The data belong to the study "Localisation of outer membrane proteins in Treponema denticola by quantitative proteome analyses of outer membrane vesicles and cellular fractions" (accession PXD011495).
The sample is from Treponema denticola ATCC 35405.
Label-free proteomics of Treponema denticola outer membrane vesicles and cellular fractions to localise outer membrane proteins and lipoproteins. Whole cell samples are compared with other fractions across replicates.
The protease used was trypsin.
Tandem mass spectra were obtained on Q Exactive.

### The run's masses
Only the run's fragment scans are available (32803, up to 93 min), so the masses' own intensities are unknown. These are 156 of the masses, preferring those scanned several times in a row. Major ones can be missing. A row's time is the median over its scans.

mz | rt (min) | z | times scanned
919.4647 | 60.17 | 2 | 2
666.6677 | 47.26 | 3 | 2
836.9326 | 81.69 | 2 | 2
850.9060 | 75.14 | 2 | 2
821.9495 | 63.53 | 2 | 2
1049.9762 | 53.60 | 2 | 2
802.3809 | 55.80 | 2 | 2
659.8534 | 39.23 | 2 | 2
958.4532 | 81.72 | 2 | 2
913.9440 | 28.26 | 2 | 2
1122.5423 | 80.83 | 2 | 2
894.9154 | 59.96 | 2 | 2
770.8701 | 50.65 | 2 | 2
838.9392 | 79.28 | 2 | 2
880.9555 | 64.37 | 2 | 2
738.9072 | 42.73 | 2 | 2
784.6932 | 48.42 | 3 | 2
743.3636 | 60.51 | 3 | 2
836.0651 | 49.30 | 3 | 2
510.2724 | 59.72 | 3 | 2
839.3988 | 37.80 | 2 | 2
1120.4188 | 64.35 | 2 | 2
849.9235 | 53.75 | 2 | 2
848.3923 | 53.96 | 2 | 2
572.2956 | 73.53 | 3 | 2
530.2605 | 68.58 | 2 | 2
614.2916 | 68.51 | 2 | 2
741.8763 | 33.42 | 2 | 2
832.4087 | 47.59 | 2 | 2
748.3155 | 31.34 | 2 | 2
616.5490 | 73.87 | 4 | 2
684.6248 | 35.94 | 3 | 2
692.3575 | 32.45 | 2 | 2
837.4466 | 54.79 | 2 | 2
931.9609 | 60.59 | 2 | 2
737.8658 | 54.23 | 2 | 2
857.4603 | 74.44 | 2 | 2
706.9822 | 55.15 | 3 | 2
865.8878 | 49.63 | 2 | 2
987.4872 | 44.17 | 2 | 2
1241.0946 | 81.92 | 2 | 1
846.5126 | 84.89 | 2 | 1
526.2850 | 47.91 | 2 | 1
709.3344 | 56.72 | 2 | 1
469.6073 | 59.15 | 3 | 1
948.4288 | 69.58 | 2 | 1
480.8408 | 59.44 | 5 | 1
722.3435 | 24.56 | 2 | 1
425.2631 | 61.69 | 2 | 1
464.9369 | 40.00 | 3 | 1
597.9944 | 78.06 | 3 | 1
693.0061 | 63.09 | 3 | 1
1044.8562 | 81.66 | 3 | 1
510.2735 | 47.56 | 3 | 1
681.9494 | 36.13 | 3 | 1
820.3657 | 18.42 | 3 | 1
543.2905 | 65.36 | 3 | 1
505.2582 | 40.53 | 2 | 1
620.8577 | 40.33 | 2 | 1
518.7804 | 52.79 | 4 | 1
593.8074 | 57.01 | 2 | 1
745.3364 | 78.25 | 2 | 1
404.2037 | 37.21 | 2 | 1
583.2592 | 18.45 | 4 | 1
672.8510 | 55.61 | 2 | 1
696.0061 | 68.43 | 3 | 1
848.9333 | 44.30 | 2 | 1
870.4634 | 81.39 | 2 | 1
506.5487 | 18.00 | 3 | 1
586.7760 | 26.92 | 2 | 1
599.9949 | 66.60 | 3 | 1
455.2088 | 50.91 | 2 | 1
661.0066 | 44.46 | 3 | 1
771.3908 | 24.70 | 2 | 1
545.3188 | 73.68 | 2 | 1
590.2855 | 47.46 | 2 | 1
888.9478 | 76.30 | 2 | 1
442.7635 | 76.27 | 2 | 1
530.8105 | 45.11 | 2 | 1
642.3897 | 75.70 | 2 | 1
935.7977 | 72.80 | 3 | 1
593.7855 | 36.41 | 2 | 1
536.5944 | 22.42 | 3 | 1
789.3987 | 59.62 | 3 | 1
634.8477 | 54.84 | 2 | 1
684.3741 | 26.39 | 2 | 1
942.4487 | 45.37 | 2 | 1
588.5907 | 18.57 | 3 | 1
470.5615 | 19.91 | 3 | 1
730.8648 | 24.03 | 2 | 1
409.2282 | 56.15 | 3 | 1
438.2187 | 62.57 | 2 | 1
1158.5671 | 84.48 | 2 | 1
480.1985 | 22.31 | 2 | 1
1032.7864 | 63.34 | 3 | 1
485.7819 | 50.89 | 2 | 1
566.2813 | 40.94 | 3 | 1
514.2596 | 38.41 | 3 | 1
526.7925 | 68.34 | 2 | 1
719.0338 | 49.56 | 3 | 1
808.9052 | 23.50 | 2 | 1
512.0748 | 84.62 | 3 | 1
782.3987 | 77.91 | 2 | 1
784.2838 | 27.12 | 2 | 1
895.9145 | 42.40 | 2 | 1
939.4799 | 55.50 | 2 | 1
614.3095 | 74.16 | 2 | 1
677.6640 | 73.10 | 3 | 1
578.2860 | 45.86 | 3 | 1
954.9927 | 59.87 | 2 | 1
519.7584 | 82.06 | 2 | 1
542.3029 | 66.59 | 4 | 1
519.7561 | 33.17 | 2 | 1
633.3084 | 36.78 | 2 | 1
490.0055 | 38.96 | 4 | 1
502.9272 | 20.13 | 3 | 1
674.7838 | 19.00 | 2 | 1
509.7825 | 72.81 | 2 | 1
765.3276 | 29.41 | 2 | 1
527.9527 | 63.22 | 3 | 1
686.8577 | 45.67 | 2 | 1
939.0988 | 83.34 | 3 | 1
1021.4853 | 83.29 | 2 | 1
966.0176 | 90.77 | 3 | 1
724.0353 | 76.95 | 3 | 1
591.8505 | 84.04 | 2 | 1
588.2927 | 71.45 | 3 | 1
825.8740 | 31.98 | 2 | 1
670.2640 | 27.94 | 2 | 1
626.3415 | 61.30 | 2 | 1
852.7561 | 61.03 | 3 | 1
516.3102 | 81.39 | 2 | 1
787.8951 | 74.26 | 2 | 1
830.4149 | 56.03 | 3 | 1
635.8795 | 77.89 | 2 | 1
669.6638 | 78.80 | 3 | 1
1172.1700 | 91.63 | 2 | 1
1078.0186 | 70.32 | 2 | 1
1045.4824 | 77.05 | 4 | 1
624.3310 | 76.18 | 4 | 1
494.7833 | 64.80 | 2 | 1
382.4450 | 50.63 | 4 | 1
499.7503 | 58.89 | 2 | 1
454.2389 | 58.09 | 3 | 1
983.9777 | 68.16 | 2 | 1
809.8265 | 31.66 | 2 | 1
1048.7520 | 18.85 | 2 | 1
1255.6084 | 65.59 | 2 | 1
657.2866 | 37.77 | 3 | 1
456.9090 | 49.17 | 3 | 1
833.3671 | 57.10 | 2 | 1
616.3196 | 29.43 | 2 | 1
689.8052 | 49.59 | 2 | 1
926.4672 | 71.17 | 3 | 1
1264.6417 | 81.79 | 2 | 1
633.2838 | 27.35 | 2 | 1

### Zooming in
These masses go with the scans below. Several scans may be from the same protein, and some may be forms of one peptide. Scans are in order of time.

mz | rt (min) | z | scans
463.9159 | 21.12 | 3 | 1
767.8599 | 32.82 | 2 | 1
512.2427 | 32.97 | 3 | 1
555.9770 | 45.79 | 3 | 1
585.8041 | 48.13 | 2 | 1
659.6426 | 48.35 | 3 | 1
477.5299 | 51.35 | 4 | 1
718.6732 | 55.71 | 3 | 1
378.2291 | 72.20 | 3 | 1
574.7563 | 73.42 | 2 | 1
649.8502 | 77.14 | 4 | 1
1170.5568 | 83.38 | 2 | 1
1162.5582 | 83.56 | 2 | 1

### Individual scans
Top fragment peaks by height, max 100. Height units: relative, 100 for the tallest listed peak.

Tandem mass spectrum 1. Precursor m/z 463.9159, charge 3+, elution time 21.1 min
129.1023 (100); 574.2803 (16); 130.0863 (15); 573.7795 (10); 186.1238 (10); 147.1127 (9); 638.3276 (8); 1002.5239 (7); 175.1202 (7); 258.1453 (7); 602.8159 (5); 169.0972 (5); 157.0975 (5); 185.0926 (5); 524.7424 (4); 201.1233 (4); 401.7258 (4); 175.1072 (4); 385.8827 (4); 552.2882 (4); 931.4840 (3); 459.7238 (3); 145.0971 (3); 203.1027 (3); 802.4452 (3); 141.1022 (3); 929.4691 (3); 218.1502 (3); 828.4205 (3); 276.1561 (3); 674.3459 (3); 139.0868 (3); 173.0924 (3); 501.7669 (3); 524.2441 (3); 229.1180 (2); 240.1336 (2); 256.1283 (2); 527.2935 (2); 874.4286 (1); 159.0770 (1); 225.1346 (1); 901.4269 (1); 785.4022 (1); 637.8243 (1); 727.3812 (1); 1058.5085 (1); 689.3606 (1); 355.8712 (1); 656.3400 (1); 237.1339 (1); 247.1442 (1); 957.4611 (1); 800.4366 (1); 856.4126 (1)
Best hit: GKTTAELRQEEK
Confidence: 99%
Runners-up: none close
From: Flagellar protein FliL (fliL, F7IU92)
Annotation:
129.1023	y1-18
130.0863	y1-17
147.1127	y1
169.0972	b2-17
186.1238	b2
203.1027	y3^2
258.1453	y2-18
276.1561	y2
401.7258	y6^2
501.7669	y8^2
527.2935	internal ELRQ
552.2882	y9^2
602.8159	y10^2
689.3606	y5
802.4452	y6
931.4840	y7
1002.5239	y8

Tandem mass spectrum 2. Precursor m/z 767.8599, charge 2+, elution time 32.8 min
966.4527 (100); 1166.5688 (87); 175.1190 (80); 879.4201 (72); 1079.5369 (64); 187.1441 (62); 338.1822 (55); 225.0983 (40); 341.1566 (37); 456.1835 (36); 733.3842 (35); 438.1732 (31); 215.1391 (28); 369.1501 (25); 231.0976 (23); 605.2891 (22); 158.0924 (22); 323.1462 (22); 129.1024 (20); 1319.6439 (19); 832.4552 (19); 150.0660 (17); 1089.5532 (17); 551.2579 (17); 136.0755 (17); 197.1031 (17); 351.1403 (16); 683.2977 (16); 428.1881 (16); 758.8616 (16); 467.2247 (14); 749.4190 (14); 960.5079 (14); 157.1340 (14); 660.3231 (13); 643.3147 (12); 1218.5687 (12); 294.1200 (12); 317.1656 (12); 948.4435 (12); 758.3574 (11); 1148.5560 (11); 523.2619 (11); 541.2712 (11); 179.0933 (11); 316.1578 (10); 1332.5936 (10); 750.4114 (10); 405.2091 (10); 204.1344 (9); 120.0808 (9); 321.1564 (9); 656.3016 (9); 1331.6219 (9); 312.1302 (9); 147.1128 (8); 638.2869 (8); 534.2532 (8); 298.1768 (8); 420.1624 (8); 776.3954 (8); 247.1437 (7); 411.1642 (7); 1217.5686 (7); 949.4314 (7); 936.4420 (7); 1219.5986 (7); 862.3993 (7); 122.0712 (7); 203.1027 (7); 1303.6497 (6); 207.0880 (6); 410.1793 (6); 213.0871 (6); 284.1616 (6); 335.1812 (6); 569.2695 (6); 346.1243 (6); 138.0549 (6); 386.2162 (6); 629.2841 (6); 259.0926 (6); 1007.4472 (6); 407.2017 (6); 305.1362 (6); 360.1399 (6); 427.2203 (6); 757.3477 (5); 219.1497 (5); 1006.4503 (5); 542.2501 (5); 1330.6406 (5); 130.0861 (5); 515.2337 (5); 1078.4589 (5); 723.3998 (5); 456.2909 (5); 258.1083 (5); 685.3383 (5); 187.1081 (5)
Best hit: GSSHSISPVSEEYR
Confidence: 99%
Runners-up: none close
From: Flagellar protein FliL (fliL, F7IU92)
Annotation:
136.0755	Imm-Y
158.0924	y1-17
175.1190	y1
187.1081	internal VS
197.1031	internal SH-28
207.0880	internal SH-18
225.0983	internal SH
231.0976	internal EE-28
259.0926	internal EE
284.1616	internal SPV
294.1200	internal SSH-18
298.1768	internal ISP
312.1302	internal SSH
321.1564	y2-17
338.1822	y2
341.1566	a4
346.1243	internal SEE
351.1403	b4-18
369.1501	b4
428.1881	a5
438.1732	b5-18
456.1835	b5
467.2247	y3
541.2712	a6
551.2579	b6-18
569.2695	b6
638.2869	b7-18
643.3147	y11-18^2
656.3016	b7
683.2977	y5
758.8616	precursor-18^2
862.3993	y7-17
879.4201	y7
948.4435	y8-18
949.4314	y8-17
966.4527	y8
1079.5369	y9
1148.5560	y10-18
1166.5688	y10

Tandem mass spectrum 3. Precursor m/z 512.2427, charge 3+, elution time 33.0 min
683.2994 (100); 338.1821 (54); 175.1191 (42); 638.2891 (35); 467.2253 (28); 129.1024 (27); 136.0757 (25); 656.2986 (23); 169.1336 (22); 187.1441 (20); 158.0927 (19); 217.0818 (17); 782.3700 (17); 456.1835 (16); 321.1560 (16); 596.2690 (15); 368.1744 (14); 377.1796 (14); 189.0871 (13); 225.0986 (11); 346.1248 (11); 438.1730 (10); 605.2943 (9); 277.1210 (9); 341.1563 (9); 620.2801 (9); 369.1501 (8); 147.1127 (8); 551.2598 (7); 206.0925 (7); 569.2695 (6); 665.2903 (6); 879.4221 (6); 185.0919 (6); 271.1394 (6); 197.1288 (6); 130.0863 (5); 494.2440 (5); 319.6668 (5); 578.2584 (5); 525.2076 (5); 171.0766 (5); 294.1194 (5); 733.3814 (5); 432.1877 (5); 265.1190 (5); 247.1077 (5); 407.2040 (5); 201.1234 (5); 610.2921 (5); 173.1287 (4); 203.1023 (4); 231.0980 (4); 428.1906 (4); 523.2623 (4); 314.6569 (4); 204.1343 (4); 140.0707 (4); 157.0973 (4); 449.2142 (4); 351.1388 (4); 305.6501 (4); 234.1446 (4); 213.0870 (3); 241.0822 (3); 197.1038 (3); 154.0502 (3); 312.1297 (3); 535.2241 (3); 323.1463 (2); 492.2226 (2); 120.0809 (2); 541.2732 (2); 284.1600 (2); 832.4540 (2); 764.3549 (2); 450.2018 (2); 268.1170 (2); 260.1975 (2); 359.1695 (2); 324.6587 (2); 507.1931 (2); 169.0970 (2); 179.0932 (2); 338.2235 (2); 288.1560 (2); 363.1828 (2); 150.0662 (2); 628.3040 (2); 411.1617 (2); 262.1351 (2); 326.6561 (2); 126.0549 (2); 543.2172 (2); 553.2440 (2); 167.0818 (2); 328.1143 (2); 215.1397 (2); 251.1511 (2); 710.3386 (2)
The same neutral mass as scan 2, in a different charge state and at about the same time. Shared peaks include that scan's b5, b6, b7, y1, y2, y3, y5 and y7.
Best hit: GSSHSISPVSEEYR
Confidence: 99%
Runners-up: none close
From: Flagellar protein FliL (fliL, F7IU92)
Annotation:
136.0757	Imm-Y
157.0973	internal SP-28
158.0927	y1-17
167.0818	internal SP-18
169.1336	internal PV-28
173.1287	internal SI-28
175.1191	y1
185.0919	internal SP
189.0871	internal SE-28
197.1038	internal SH-28
197.1288	internal PV
201.1234	internal SI
217.0818	internal SE
225.0986	internal SH
284.1600	internal SPV
288.1560	internal SIS
294.1194	internal SSH-18
312.1297	internal SSH
321.1560	y2-17
328.1143	internal SEE-18
338.1821	y2
341.1563	a4
346.1248	internal SEE
351.1388	b4-18
368.1744	b8-18^2
369.1501	b4
377.1796	b8^2
428.1906	a5
438.1730	b5-18
449.2142	y3-18
450.2018	y3-17
456.1835	b5
467.2253	y3
541.2732	a6
551.2598	b6-18
569.2695	b6
578.2584	y4-18
596.2690	y4
628.3040	a7
638.2891	b7-18
656.2986	b7
665.2903	y5-18
683.2994	y5
764.3549	y6-18
782.3700	y6
879.4221	y7

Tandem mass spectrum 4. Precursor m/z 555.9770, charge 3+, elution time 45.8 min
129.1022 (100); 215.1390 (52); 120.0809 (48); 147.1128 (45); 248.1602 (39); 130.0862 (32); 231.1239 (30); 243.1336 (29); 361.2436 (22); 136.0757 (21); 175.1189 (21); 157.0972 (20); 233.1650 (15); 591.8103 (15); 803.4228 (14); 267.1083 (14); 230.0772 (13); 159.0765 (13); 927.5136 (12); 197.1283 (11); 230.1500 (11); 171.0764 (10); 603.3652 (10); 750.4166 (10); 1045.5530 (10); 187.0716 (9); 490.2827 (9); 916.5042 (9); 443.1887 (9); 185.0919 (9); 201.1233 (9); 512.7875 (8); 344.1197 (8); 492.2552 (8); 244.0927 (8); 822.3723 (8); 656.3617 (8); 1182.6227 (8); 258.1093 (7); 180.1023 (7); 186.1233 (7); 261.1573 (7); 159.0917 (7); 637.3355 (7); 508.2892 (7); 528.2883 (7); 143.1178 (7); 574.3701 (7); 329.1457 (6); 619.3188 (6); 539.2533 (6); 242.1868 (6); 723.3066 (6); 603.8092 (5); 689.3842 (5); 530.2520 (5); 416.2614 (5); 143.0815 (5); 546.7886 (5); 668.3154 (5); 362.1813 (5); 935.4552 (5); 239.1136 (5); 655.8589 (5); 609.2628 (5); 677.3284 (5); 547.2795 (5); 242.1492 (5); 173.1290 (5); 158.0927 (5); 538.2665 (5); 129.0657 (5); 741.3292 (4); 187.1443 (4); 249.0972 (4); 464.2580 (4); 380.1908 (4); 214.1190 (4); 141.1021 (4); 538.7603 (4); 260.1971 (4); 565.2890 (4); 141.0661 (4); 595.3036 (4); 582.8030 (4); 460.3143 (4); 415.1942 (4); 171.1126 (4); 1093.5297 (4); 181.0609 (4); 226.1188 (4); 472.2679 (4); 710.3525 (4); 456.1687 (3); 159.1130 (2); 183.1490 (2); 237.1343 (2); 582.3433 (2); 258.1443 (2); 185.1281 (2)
Best hit: IEIKHEINDNVLTK
Confidence: 99%
Runners-up: none close
From: Flagellar protein FliL (fliL, F7IU92)
Annotation:
129.1022	y1-18
130.0862	y1-17
147.1128	y1
215.1390	a2
230.1500	y2-18
243.1336	b2
248.1602	y2
329.1457	internal DNV
344.1197	internal NDN
361.2436	y3
362.1813	internal HEI-18
380.1908	internal HEI
443.1887	internal NDNV
460.3143	y4
508.2892	internal EIKH
546.7886	b9^2
582.8030	y10-18^2
591.8103	y10^2
595.3036	b10-17^2
603.3652	b5-18
603.8092	b10^2
655.8589	y11^2
656.3617	y11^2 13C
689.3842	y6
750.4166	b6
803.4228	y7
916.5042	y8
1045.5530	y9
1182.6227	y10

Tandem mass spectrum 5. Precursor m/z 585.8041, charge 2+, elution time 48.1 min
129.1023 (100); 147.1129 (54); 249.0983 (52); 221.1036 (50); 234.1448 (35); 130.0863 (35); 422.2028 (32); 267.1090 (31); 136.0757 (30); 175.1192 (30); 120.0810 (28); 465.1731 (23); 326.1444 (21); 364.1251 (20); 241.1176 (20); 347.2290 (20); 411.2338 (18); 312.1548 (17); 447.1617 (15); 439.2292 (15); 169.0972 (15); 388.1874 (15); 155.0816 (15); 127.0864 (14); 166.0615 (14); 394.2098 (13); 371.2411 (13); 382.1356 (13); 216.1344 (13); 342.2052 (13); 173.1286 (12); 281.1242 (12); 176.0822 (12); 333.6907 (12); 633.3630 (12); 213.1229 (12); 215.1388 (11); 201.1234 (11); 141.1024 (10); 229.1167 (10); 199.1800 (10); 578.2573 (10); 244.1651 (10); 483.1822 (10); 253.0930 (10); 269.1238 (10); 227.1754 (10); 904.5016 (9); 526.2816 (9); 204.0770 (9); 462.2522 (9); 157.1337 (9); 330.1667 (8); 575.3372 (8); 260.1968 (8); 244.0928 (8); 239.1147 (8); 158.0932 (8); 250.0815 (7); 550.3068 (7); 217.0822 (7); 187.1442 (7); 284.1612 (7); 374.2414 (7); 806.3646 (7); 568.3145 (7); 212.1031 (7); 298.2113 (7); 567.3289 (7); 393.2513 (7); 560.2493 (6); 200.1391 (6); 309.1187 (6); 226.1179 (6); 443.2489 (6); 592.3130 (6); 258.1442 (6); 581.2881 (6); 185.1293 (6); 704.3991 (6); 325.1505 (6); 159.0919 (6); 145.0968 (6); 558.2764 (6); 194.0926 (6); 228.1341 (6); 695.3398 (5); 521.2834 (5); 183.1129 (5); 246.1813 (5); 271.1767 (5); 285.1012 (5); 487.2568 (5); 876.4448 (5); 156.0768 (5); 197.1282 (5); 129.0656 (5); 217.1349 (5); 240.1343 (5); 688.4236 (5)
Best hit: EHDTILDLSK
Confidence: 99%
Runners-up: none close
From: Anti-sigma factor antagonist (TDE_0632, Q73Q12)
Annotation:
129.1023	y1-18
130.0863	y1-17
147.1129	y1
216.1344	y2-18
234.1448	y2
239.1147	a2
249.0983	b2-18
267.1090	b2
312.1548	internal DTI-18
330.1667	internal DTI
342.2052	internal ILD
347.2290	y3
364.1251	b3-18
382.1356	b3
443.2489	internal DTIL
462.2522	y4
465.1731	b4-18
483.1822	b4
521.2834	y9^2
575.3372	y5
578.2573	b5-18
688.4236	y6
806.3646	b7-18
904.5016	y8

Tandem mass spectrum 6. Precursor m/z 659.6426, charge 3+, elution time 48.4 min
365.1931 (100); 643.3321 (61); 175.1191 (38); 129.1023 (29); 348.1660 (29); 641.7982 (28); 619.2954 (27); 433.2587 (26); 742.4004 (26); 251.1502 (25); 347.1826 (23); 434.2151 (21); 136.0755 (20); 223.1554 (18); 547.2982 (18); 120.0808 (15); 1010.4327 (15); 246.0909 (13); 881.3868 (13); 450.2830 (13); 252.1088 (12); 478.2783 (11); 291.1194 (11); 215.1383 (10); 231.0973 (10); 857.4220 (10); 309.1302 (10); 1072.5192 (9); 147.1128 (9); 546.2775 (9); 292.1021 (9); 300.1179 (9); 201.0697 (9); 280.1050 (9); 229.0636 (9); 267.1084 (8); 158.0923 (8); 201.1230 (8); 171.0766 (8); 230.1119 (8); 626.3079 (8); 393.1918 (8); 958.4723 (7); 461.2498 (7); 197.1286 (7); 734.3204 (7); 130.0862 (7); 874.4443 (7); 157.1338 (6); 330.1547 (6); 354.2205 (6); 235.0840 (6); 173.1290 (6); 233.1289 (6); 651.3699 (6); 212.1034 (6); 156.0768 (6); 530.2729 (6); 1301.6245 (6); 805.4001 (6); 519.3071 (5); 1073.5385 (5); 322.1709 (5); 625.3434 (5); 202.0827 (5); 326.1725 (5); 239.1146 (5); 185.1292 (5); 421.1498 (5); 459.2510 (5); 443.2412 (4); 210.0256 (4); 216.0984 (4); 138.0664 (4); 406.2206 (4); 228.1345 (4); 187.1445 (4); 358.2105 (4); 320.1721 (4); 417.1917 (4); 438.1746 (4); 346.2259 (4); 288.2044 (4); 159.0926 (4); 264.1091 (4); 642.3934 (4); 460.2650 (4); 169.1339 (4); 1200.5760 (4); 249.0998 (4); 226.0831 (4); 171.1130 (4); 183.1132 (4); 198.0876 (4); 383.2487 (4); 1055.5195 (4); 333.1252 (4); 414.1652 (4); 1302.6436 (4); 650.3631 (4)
Best hit: MNSTEITQNTDVPSHFR
Confidence: 99%
Runners-up: none close
From: tRNA (guanine-N(7)-)-methyltransferase (trmB, Q73NM2)
Annotation:
120.0808	Imm-F
158.0923	y1-17
175.1191	y1
229.0636	b2-17
246.0909	b2
322.1709	y5^2
333.1252	b3
459.2510	y3
546.2775	y4
626.3079	y5-17
643.3321	y5
742.4004	y6
857.4220	y7
958.4723	y8
1072.5192	y9
1200.5760	y10
1301.6245	y11

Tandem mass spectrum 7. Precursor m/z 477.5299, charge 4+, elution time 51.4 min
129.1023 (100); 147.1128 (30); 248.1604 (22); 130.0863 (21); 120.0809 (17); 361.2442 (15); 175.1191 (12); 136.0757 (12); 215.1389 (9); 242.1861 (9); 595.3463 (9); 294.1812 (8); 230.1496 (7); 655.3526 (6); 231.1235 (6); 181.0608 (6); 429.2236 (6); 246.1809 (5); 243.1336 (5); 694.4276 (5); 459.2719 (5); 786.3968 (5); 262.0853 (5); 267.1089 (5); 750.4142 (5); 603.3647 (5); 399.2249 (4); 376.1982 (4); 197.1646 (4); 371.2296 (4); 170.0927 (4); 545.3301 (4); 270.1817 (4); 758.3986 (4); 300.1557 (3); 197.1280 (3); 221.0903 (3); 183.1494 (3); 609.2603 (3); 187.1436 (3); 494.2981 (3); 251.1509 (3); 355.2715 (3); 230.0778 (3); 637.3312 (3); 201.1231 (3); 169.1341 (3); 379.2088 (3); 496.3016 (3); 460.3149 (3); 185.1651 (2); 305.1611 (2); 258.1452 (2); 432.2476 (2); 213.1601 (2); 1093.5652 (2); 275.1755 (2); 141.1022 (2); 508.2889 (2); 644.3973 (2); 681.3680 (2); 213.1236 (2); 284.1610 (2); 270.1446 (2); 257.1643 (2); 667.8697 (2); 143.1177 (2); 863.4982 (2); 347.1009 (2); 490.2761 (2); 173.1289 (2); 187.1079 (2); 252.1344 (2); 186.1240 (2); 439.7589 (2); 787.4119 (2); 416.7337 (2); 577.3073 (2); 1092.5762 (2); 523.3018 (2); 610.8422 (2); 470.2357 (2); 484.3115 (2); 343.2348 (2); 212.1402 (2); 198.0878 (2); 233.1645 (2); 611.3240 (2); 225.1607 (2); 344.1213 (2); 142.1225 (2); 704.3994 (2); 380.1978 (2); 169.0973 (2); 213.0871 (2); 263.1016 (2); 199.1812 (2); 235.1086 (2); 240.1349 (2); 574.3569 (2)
Compared with scan 4, the neutral mass is about 241.18 Da heavier. The peaks in common include scan 4's y1, y2, y3 and y4. Moved by the same mass: that scan's b2 to 484.3115 (b4 here).
Best hit: IKIEIKHEINDNVLTK
Confidence: 99%
Runners-up: none close
From: Flagellar protein FliL (fliL, F7IU92)
Annotation:
129.1023	y1-18
130.0863	y1-17
147.1128	y1
169.1341	b3-18^2
225.1607	b2-17
230.1496	y2-18
242.1861	b2
248.1604	y2
343.2348	y3-18
344.1213	internal NDN
355.2715	b3
361.2442	y3
371.2296	internal KIE
460.3149	y4
484.3115	b4
496.3016	b8^2
508.2889	internal EIKH
574.3569	y5
786.3968	y7-17

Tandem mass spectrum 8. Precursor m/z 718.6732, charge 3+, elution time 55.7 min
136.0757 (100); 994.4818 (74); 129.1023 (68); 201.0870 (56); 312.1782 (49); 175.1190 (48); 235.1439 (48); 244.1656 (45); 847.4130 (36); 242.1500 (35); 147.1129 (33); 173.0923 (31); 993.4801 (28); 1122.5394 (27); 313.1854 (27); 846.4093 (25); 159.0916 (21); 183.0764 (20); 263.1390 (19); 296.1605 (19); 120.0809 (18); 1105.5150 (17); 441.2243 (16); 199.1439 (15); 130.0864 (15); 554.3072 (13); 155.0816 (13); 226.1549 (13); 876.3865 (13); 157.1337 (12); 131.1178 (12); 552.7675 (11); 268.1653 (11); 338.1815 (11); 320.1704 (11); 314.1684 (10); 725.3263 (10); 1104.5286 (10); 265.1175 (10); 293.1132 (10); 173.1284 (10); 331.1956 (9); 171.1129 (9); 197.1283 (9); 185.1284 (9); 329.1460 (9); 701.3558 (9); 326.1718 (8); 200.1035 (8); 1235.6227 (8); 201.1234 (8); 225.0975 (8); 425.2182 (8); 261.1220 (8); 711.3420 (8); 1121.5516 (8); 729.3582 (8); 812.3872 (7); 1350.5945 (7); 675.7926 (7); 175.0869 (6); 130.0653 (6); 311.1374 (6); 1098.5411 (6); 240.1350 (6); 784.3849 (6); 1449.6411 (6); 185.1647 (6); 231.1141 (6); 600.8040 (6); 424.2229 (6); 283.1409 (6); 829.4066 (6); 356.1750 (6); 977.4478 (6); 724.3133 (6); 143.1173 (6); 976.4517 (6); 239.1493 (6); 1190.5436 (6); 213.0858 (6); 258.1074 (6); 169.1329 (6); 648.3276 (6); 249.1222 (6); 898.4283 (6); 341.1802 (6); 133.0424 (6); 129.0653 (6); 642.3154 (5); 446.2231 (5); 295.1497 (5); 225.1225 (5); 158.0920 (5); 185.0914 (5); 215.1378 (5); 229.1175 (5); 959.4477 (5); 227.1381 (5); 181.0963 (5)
Best hit: no peptide assigned

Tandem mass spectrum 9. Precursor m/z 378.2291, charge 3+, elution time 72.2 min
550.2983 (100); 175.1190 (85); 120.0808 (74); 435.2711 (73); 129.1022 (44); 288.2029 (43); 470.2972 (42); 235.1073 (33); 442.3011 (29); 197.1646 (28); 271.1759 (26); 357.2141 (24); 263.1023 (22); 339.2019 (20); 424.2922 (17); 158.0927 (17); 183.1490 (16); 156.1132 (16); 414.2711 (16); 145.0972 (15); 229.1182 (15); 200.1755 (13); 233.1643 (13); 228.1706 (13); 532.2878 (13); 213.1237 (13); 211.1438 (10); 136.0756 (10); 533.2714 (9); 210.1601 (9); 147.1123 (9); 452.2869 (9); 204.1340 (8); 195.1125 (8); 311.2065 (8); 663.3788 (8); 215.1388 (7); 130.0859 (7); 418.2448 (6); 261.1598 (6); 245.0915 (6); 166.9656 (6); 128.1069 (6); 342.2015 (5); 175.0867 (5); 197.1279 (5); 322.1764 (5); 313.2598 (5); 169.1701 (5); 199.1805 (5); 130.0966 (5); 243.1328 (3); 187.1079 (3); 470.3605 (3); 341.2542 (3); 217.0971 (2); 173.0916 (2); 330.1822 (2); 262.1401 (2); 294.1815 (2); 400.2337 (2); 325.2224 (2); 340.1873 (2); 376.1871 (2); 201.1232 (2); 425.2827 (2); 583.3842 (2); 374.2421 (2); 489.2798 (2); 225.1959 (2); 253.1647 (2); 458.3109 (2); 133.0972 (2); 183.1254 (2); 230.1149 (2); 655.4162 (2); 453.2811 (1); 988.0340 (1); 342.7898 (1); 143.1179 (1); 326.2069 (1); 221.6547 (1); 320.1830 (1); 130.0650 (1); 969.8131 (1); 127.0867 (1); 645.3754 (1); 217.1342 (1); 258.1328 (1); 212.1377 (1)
Best hit: KVEIIDFLR
Confidence: 99%
Runners-up: none close
From: Flagellar protein FliL (fliL, F7IU92)
Annotation:
120.0808	Imm-F
158.0927	y1-17
175.1190	y1
200.1755	a2
201.1232	internal VE-28
210.1601	b2-18
211.1438	b2-17
215.1388	internal EI-28
228.1706	b2
229.1182	internal VE
233.1643	internal FL-28
235.1073	internal DF-28
243.1328	internal EI
261.1598	internal FL
263.1023	internal DF
271.1759	y2-17
288.2029	y2
339.2019	b3-18
340.1873	b3-17
342.2015	internal VEI
357.2141	b3
376.1871	internal IDF
418.2448	y3-17
435.2711	y3
442.3011	a4
452.2869	b4-18
470.2972	b4
532.2878	y4-18
533.2714	y4-17
550.2983	y4
583.3842	b5
645.3754	y5-18
663.3788	y5

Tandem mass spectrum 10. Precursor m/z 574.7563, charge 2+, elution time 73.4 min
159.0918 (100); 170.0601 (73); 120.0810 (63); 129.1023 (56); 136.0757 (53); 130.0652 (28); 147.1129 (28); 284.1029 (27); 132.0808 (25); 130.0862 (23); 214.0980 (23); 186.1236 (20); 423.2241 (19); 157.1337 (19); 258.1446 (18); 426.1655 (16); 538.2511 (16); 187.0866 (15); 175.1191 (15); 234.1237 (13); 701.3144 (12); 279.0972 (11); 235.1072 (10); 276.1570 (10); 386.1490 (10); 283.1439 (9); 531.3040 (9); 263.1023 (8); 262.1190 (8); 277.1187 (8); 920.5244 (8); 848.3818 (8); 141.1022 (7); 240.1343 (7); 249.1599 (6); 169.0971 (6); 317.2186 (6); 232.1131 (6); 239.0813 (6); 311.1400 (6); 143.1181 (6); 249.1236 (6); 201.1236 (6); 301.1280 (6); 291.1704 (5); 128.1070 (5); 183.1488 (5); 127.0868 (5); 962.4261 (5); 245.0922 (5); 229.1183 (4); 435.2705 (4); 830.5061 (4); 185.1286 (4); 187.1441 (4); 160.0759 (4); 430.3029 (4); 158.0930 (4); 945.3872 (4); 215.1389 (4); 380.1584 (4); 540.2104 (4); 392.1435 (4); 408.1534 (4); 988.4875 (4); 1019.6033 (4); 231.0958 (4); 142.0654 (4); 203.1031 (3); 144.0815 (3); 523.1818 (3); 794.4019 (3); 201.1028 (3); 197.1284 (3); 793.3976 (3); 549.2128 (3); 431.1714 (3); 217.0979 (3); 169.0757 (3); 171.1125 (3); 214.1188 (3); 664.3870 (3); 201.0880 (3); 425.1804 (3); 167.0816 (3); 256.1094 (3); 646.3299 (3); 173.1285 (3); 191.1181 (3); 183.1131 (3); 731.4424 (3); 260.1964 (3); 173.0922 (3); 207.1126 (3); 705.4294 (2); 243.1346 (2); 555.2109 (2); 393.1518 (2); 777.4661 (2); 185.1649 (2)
Best hit: WNFYDFEK
Confidence: 99%
Runners-up: none close
From: Uncharacterized protein (TDE_0832, Q73PG7)
Annotation:
120.0810	Imm-F
129.1023	y1-18
130.0862	y1-17
136.0757	Imm-Y
147.1129	y1
159.0918	Imm-W
258.1446	y2-18
276.1570	y2
284.1029	b2-17
301.1280	b2
392.1435	internal DFE
423.2241	y3
425.1804	internal NFY
426.1655	internal FYD
431.1714	b3-17
538.2511	y4
540.2104	internal NFYD
555.2109	internal YDFE
701.3144	y5
848.3818	y6
962.4261	y7

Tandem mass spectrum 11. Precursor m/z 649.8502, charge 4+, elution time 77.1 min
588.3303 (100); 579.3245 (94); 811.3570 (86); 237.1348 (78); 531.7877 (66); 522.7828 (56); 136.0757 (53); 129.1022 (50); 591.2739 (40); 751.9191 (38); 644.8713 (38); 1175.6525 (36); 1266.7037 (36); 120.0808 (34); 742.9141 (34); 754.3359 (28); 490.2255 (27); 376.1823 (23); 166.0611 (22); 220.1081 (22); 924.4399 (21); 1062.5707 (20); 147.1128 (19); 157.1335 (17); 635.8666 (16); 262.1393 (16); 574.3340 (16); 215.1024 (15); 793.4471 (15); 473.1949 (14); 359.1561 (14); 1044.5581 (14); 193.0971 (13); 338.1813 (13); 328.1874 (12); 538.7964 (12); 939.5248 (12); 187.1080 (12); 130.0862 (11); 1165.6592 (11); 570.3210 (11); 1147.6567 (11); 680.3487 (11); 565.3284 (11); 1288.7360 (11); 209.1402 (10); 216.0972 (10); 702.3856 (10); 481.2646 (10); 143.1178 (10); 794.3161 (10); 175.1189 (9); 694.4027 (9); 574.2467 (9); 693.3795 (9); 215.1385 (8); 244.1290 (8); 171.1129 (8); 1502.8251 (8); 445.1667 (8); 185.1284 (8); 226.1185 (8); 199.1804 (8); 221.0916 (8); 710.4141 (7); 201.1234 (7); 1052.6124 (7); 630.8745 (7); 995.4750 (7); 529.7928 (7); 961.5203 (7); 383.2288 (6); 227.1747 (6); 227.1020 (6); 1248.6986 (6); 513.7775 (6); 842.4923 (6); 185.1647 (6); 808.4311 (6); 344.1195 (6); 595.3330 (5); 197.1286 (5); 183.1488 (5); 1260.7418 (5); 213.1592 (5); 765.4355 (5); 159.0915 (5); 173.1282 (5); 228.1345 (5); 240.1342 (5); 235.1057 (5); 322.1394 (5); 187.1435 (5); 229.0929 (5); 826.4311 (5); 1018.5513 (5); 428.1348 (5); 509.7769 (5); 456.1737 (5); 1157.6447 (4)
Best hit: VHTADRIPATLIVDVALGYTNNDK
Confidence: 99%
Runners-up: none close
From: Flagellar protein FliL (fliL, F7IU92)
Annotation:
129.1022	y1-18
130.0862	y1-17
136.0757	Imm-Y
143.1178	internal VA-28
147.1128	y1
157.1335	internal AL-28
171.1129	internal VA
185.1284	internal AL
185.1647	internal IV-28
187.1080	internal VD-28
187.1435	internal TL-28
193.0971	internal GY-28
197.1286	internal TL-18
199.1804	internal LI-28
209.1402	a2
213.1592	internal IV
215.1024	internal VD
215.1385	internal TL
216.0972	internal TN
221.0916	internal GY
227.1747	internal LI
229.0929	internal NN
237.1348	b2
244.1290	y2-18
262.1393	y2
322.1394	internal GYT
328.1874	internal IVD
338.1813	b3
344.1195	internal NND
359.1561	y3-17
376.1823	y3
383.2288	internal IPAT
445.1667	internal TNND
473.1949	y4-17
481.2646	b9^2
490.2255	y4
522.7828	b10-18^2
531.7877	b10^2
574.2467	y5-17
579.3245	b11-18^2
588.3303	b11^2
591.2739	y5
635.8666	b12-18^2
644.8713	b12^2
680.3487	b6
694.4027	b13^2
742.9141	b14-18^2
751.9191	b14^2
754.3359	y6
811.3570	y7
924.4399	y8
961.5203	b9
995.4750	y9
1044.5581	b10-18
1062.5707	b10
1147.6567	a11
1157.6447	b11-18
1175.6525	b11
1260.7418	a12
1288.7360	b12
1502.8251	b14

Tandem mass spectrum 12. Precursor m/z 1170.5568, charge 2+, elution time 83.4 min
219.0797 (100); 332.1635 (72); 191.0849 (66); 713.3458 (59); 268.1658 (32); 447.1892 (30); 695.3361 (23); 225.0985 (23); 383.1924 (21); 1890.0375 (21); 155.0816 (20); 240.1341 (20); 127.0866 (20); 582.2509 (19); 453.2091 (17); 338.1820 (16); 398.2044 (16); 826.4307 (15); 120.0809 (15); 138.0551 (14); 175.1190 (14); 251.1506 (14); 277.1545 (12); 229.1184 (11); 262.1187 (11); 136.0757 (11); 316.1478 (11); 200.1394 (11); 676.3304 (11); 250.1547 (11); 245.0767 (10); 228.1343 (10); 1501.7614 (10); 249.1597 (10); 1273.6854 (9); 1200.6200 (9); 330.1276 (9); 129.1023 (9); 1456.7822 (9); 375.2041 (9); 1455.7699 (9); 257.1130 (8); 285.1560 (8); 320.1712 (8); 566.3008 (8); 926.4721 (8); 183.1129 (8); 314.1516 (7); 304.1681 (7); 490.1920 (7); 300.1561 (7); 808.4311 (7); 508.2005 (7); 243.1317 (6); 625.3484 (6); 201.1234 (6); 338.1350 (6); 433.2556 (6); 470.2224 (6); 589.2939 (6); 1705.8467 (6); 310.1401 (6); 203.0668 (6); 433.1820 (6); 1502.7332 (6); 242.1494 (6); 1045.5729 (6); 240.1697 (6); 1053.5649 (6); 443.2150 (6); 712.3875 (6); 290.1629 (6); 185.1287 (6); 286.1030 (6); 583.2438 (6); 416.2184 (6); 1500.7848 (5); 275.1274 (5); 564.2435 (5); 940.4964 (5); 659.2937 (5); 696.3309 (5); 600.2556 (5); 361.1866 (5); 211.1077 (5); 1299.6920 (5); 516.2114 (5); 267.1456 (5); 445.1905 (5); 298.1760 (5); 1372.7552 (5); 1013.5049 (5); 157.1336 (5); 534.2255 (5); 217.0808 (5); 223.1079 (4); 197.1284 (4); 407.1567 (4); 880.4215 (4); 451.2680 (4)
Best hit: M[Oxidation]ALDSTGFSDVFNIIHSIDEI
Confidence: 99%
Runners-up: none close
From: Anti-sigma factor antagonist (TDE_0632, Q73Q12)
Annotation:
120.0809	Imm-F
155.0816	b2-64
191.0849	a2
219.0797	b2
243.1317	y2-18
268.1658	b3-64
300.1561	internal ALD
304.1681	a3
314.1516	b3-18
316.1478	internal LDS
320.1712	internal IHS-18
332.1635	b3
338.1820	internal IHS
361.1866	internal VFN
375.2041	internal FNI
383.1924	b4-64
407.1567	internal GFSD
445.1905	internal SIDE
447.1892	b4
451.2680	internal IIHS
453.2091	internal HSID
470.2224	b5-64
516.2114	b5-18
534.2255	b5
695.3361	y6-18
713.3458	y6
808.4311	y7-18
826.4307	y7
1053.5649	y9
1200.6200	y10
1299.6920	y11
1501.7614	y13
1705.8467	y15

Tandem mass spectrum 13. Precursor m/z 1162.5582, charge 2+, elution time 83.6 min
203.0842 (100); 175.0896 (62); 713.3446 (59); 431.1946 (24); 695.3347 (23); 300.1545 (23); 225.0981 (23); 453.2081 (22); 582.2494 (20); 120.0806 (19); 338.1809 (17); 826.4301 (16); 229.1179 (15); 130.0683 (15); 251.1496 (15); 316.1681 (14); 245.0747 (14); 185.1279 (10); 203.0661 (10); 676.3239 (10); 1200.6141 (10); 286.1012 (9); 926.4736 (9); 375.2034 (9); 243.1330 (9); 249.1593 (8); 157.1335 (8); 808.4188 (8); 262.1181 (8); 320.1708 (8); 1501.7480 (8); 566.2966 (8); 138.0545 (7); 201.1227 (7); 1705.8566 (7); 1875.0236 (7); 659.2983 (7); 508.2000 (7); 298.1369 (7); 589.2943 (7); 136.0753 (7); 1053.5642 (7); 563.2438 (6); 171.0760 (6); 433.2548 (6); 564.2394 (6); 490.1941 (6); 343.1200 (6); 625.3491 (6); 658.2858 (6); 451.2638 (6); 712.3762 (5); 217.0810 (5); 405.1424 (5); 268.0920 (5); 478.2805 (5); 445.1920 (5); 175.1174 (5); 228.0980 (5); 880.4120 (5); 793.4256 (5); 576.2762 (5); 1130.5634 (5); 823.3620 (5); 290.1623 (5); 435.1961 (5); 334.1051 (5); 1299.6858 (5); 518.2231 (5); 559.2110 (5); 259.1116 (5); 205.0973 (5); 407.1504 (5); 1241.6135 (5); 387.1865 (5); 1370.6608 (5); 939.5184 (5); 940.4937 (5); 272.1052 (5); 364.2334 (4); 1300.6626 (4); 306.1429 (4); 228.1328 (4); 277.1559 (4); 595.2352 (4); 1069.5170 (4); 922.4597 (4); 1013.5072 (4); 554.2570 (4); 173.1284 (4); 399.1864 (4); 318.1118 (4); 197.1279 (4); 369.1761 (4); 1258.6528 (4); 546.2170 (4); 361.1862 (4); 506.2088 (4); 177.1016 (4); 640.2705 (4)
Relative to scan 12, this peptide measures about 16.00 Da lighter. Shared peaks include that scan's y6, y7, y9, y10, y11, y13 and y15. Shifted by that mass: scan 12's b2 to 203.0842, b3 to 316.1681, b4 to 431.1946, b5 to 518.2231.
Best hit: MALDSTGFSDVFNIIHSIDEI
Confidence: 99%
Runners-up: none close
From: Anti-sigma factor antagonist (TDE_0632, Q73Q12)
Annotation:
120.0806	Imm-F
157.1335	internal AL-28
173.1284	internal SI-28
175.0896	a2
177.1016	internal GF-28
185.1279	internal AL
201.1227	internal SI
203.0661	internal DS
203.0842	b2
205.0973	internal GF
217.0810	internal DE-28
225.0981	internal HS
228.1328	internal NI
229.1179	internal LD
243.1330	y2-18
245.0747	internal DE
251.1496	internal IH
262.1181	internal FN
300.1545	internal ALD
306.1429	internal TGF
316.1681	b3
320.1708	internal IHS-18
338.1809	internal IHS
361.1862	internal VFN
364.2334	internal IIH
375.2034	internal FNI
387.1865	internal ALDS
431.1946	b4
445.1920	internal SIDE
451.2638	internal IIHS
453.2081	internal HSID
518.2231	b5
576.2762	y5
658.2858	b7-18
695.3347	y6-18
713.3446	y6
808.4188	y7-18
823.3620	b8
826.4301	y7
939.5184	y8
1053.5642	y9
1200.6141	y10
1299.6858	y11
1501.7480	y13
1705.8566	y15

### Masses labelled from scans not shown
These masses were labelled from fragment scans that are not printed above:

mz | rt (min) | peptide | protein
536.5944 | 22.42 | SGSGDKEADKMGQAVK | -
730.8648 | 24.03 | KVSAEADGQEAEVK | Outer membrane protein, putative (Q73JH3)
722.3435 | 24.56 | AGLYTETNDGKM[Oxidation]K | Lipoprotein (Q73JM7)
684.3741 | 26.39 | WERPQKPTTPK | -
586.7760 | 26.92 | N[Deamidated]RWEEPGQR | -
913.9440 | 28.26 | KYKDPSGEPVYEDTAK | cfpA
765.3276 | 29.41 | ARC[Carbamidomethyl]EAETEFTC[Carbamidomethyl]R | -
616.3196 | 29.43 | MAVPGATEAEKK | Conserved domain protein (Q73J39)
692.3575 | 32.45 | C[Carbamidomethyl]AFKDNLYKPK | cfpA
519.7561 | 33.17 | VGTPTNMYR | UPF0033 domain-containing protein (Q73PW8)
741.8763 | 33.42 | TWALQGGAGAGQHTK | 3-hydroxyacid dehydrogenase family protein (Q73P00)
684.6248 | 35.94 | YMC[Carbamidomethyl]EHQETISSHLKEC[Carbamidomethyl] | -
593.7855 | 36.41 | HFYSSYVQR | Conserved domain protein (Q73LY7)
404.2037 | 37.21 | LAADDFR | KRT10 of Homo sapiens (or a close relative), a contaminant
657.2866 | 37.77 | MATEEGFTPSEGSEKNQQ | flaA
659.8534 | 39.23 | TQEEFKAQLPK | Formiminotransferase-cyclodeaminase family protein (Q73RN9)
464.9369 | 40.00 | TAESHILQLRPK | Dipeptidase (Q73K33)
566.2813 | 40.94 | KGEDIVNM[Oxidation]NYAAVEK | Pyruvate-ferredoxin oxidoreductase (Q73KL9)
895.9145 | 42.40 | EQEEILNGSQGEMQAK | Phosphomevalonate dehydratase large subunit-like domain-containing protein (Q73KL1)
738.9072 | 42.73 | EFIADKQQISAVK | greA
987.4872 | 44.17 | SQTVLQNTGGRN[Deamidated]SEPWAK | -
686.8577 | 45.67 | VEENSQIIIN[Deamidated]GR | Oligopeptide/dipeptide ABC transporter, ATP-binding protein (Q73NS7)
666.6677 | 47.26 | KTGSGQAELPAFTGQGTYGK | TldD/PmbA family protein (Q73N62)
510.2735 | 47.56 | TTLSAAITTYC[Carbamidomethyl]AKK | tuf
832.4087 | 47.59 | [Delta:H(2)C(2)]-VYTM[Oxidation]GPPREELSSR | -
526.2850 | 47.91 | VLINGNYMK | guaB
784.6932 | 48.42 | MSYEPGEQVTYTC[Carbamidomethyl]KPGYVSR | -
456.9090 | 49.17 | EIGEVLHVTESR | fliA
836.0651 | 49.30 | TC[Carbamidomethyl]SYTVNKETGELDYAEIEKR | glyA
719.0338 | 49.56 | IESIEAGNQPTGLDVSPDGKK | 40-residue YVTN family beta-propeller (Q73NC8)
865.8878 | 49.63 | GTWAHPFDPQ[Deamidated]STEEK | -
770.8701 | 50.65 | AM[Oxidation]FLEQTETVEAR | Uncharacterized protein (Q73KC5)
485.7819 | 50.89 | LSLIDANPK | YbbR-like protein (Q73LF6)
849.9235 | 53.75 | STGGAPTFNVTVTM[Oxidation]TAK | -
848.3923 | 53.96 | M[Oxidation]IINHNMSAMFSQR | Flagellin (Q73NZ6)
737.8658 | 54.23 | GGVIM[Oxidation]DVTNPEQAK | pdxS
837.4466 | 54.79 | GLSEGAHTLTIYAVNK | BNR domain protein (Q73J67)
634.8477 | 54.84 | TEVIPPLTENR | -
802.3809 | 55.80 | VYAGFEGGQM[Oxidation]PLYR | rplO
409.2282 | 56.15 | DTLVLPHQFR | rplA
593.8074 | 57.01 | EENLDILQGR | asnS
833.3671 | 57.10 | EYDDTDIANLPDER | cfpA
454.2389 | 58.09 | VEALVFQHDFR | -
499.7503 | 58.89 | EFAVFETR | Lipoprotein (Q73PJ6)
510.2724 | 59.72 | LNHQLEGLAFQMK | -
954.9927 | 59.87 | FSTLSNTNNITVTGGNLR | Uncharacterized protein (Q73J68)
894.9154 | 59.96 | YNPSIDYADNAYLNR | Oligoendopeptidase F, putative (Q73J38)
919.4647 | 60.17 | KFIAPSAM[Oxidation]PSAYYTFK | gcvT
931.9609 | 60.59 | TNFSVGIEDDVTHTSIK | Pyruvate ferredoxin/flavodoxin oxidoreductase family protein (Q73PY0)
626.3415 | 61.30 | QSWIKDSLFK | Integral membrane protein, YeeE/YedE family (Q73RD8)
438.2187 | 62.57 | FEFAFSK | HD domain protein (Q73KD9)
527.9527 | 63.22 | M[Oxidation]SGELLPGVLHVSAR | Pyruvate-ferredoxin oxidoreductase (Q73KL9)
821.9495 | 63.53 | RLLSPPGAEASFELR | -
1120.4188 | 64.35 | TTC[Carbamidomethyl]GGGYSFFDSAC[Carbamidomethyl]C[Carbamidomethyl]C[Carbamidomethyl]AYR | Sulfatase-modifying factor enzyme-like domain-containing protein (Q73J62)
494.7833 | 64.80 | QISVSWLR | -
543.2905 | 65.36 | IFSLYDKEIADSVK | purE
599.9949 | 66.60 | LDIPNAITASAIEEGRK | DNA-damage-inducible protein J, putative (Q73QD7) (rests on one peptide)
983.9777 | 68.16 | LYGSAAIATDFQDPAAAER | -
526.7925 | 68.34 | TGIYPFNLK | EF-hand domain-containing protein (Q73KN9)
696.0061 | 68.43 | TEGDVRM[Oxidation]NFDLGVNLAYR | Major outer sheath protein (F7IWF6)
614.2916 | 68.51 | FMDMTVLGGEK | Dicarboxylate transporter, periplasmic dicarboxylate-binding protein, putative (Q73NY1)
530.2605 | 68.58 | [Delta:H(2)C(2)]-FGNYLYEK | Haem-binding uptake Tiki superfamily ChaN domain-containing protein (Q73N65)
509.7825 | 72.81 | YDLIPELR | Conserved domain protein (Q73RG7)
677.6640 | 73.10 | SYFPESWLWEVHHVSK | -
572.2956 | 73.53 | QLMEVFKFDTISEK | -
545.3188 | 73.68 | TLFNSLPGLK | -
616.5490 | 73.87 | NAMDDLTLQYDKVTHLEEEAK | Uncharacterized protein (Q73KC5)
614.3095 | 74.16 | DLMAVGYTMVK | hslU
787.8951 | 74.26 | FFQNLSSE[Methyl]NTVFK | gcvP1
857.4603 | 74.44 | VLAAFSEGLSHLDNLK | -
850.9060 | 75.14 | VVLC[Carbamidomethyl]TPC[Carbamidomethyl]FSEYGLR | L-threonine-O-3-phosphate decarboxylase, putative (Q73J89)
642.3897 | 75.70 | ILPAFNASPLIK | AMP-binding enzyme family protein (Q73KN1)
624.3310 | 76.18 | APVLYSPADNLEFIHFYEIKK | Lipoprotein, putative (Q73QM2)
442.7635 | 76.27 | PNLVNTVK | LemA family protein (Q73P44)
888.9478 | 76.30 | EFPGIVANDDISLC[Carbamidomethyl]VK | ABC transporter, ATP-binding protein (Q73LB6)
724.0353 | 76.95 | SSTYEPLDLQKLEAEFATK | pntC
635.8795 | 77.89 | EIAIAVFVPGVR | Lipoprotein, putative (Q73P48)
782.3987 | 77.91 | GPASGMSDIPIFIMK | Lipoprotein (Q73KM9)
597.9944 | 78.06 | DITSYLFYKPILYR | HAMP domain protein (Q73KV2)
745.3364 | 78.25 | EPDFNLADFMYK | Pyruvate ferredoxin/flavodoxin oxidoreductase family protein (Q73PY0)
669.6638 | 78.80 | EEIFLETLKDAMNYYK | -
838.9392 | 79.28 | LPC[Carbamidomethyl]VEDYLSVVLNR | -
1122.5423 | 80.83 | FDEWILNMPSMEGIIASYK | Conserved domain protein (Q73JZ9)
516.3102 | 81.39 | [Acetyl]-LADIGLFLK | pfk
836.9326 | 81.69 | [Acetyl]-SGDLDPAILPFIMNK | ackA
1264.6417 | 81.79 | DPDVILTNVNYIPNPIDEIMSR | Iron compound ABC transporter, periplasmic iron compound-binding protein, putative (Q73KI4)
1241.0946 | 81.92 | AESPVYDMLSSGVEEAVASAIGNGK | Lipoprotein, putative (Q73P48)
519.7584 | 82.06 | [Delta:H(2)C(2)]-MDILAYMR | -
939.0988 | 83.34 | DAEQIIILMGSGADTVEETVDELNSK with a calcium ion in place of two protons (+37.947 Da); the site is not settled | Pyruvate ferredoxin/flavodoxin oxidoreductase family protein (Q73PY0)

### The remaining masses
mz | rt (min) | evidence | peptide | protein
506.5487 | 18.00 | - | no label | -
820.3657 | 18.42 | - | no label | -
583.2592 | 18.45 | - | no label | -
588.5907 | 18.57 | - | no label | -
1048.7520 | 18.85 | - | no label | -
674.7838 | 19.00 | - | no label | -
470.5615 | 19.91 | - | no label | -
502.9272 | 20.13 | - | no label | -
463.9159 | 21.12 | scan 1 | GKTTAELRQEEK | fliL
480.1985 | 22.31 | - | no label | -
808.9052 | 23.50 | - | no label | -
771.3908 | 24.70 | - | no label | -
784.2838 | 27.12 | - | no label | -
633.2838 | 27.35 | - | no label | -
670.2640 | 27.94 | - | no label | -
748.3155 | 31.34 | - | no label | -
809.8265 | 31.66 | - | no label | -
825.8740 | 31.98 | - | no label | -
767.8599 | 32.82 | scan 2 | GSSHSISPVSEEYR | fliL
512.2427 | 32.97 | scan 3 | GSSHSISPVSEEYR | fliL
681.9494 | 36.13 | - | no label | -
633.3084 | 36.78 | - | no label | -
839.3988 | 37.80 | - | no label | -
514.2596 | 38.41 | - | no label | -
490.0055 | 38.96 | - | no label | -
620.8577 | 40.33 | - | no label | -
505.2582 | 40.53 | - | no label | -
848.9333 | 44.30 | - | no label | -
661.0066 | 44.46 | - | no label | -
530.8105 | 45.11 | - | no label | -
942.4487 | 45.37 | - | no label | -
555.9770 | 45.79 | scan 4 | IEIKHEINDNVLTK | fliL
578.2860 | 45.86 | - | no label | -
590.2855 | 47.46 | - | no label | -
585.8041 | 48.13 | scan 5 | EHDTILDLSK | Anti-sigma factor antagonist (Q73Q12)
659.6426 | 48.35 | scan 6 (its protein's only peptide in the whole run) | MNSTEITQNTDVPSHFR | trmB (rests on one peptide)
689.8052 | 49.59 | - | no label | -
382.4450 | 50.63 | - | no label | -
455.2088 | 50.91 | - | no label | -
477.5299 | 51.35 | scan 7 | IKIEIKHEINDNVLTK | fliL
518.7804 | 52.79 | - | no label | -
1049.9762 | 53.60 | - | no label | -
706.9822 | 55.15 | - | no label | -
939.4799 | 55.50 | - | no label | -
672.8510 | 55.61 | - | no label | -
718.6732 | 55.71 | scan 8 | no label | -
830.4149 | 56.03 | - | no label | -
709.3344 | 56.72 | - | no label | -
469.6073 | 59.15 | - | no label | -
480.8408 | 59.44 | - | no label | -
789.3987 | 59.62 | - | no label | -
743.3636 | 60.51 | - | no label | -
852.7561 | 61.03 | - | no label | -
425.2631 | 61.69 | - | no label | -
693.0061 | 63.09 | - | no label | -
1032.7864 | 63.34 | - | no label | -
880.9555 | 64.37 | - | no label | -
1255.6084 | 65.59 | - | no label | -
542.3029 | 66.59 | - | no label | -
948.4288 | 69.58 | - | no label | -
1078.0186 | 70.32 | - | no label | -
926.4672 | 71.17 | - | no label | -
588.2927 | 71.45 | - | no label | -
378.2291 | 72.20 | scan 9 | KVEIIDFLR | fliL
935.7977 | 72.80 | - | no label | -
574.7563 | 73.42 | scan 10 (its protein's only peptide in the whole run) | WNFYDFEK | Uncharacterized protein (Q73PG7) (rests on one peptide)
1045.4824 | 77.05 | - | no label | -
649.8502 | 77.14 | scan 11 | VHTADRIPATLIVDVALGYTNNDK | fliL
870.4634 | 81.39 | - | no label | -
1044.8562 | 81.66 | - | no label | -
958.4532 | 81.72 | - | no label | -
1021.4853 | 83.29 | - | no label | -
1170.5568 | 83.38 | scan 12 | M[Oxidation]ALDSTGFSDVFNIIHSIDEI | Anti-sigma factor antagonist (Q73Q12)
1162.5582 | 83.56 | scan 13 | MALDSTGFSDVFNIIHSIDEI | Anti-sigma factor antagonist (Q73Q12)
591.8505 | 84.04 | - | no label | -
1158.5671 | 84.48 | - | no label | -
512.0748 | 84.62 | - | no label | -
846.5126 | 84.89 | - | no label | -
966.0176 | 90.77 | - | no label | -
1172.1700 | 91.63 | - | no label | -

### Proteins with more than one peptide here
- Scans 1, 2, 3, 4, 7, 9 and 11: 6 peptides of Flagellar protein FliL (fliL, F7IU92). These scans cover residues 62-75, 92-115, 125-133 and 138-165 of its 181 residues.
- Scans 5, 12 and 13: 2 peptides of Anti-sigma factor antagonist (TDE_0632, Q73Q12). These scans cover residues 41-50 and 87-107 of its 107 residues.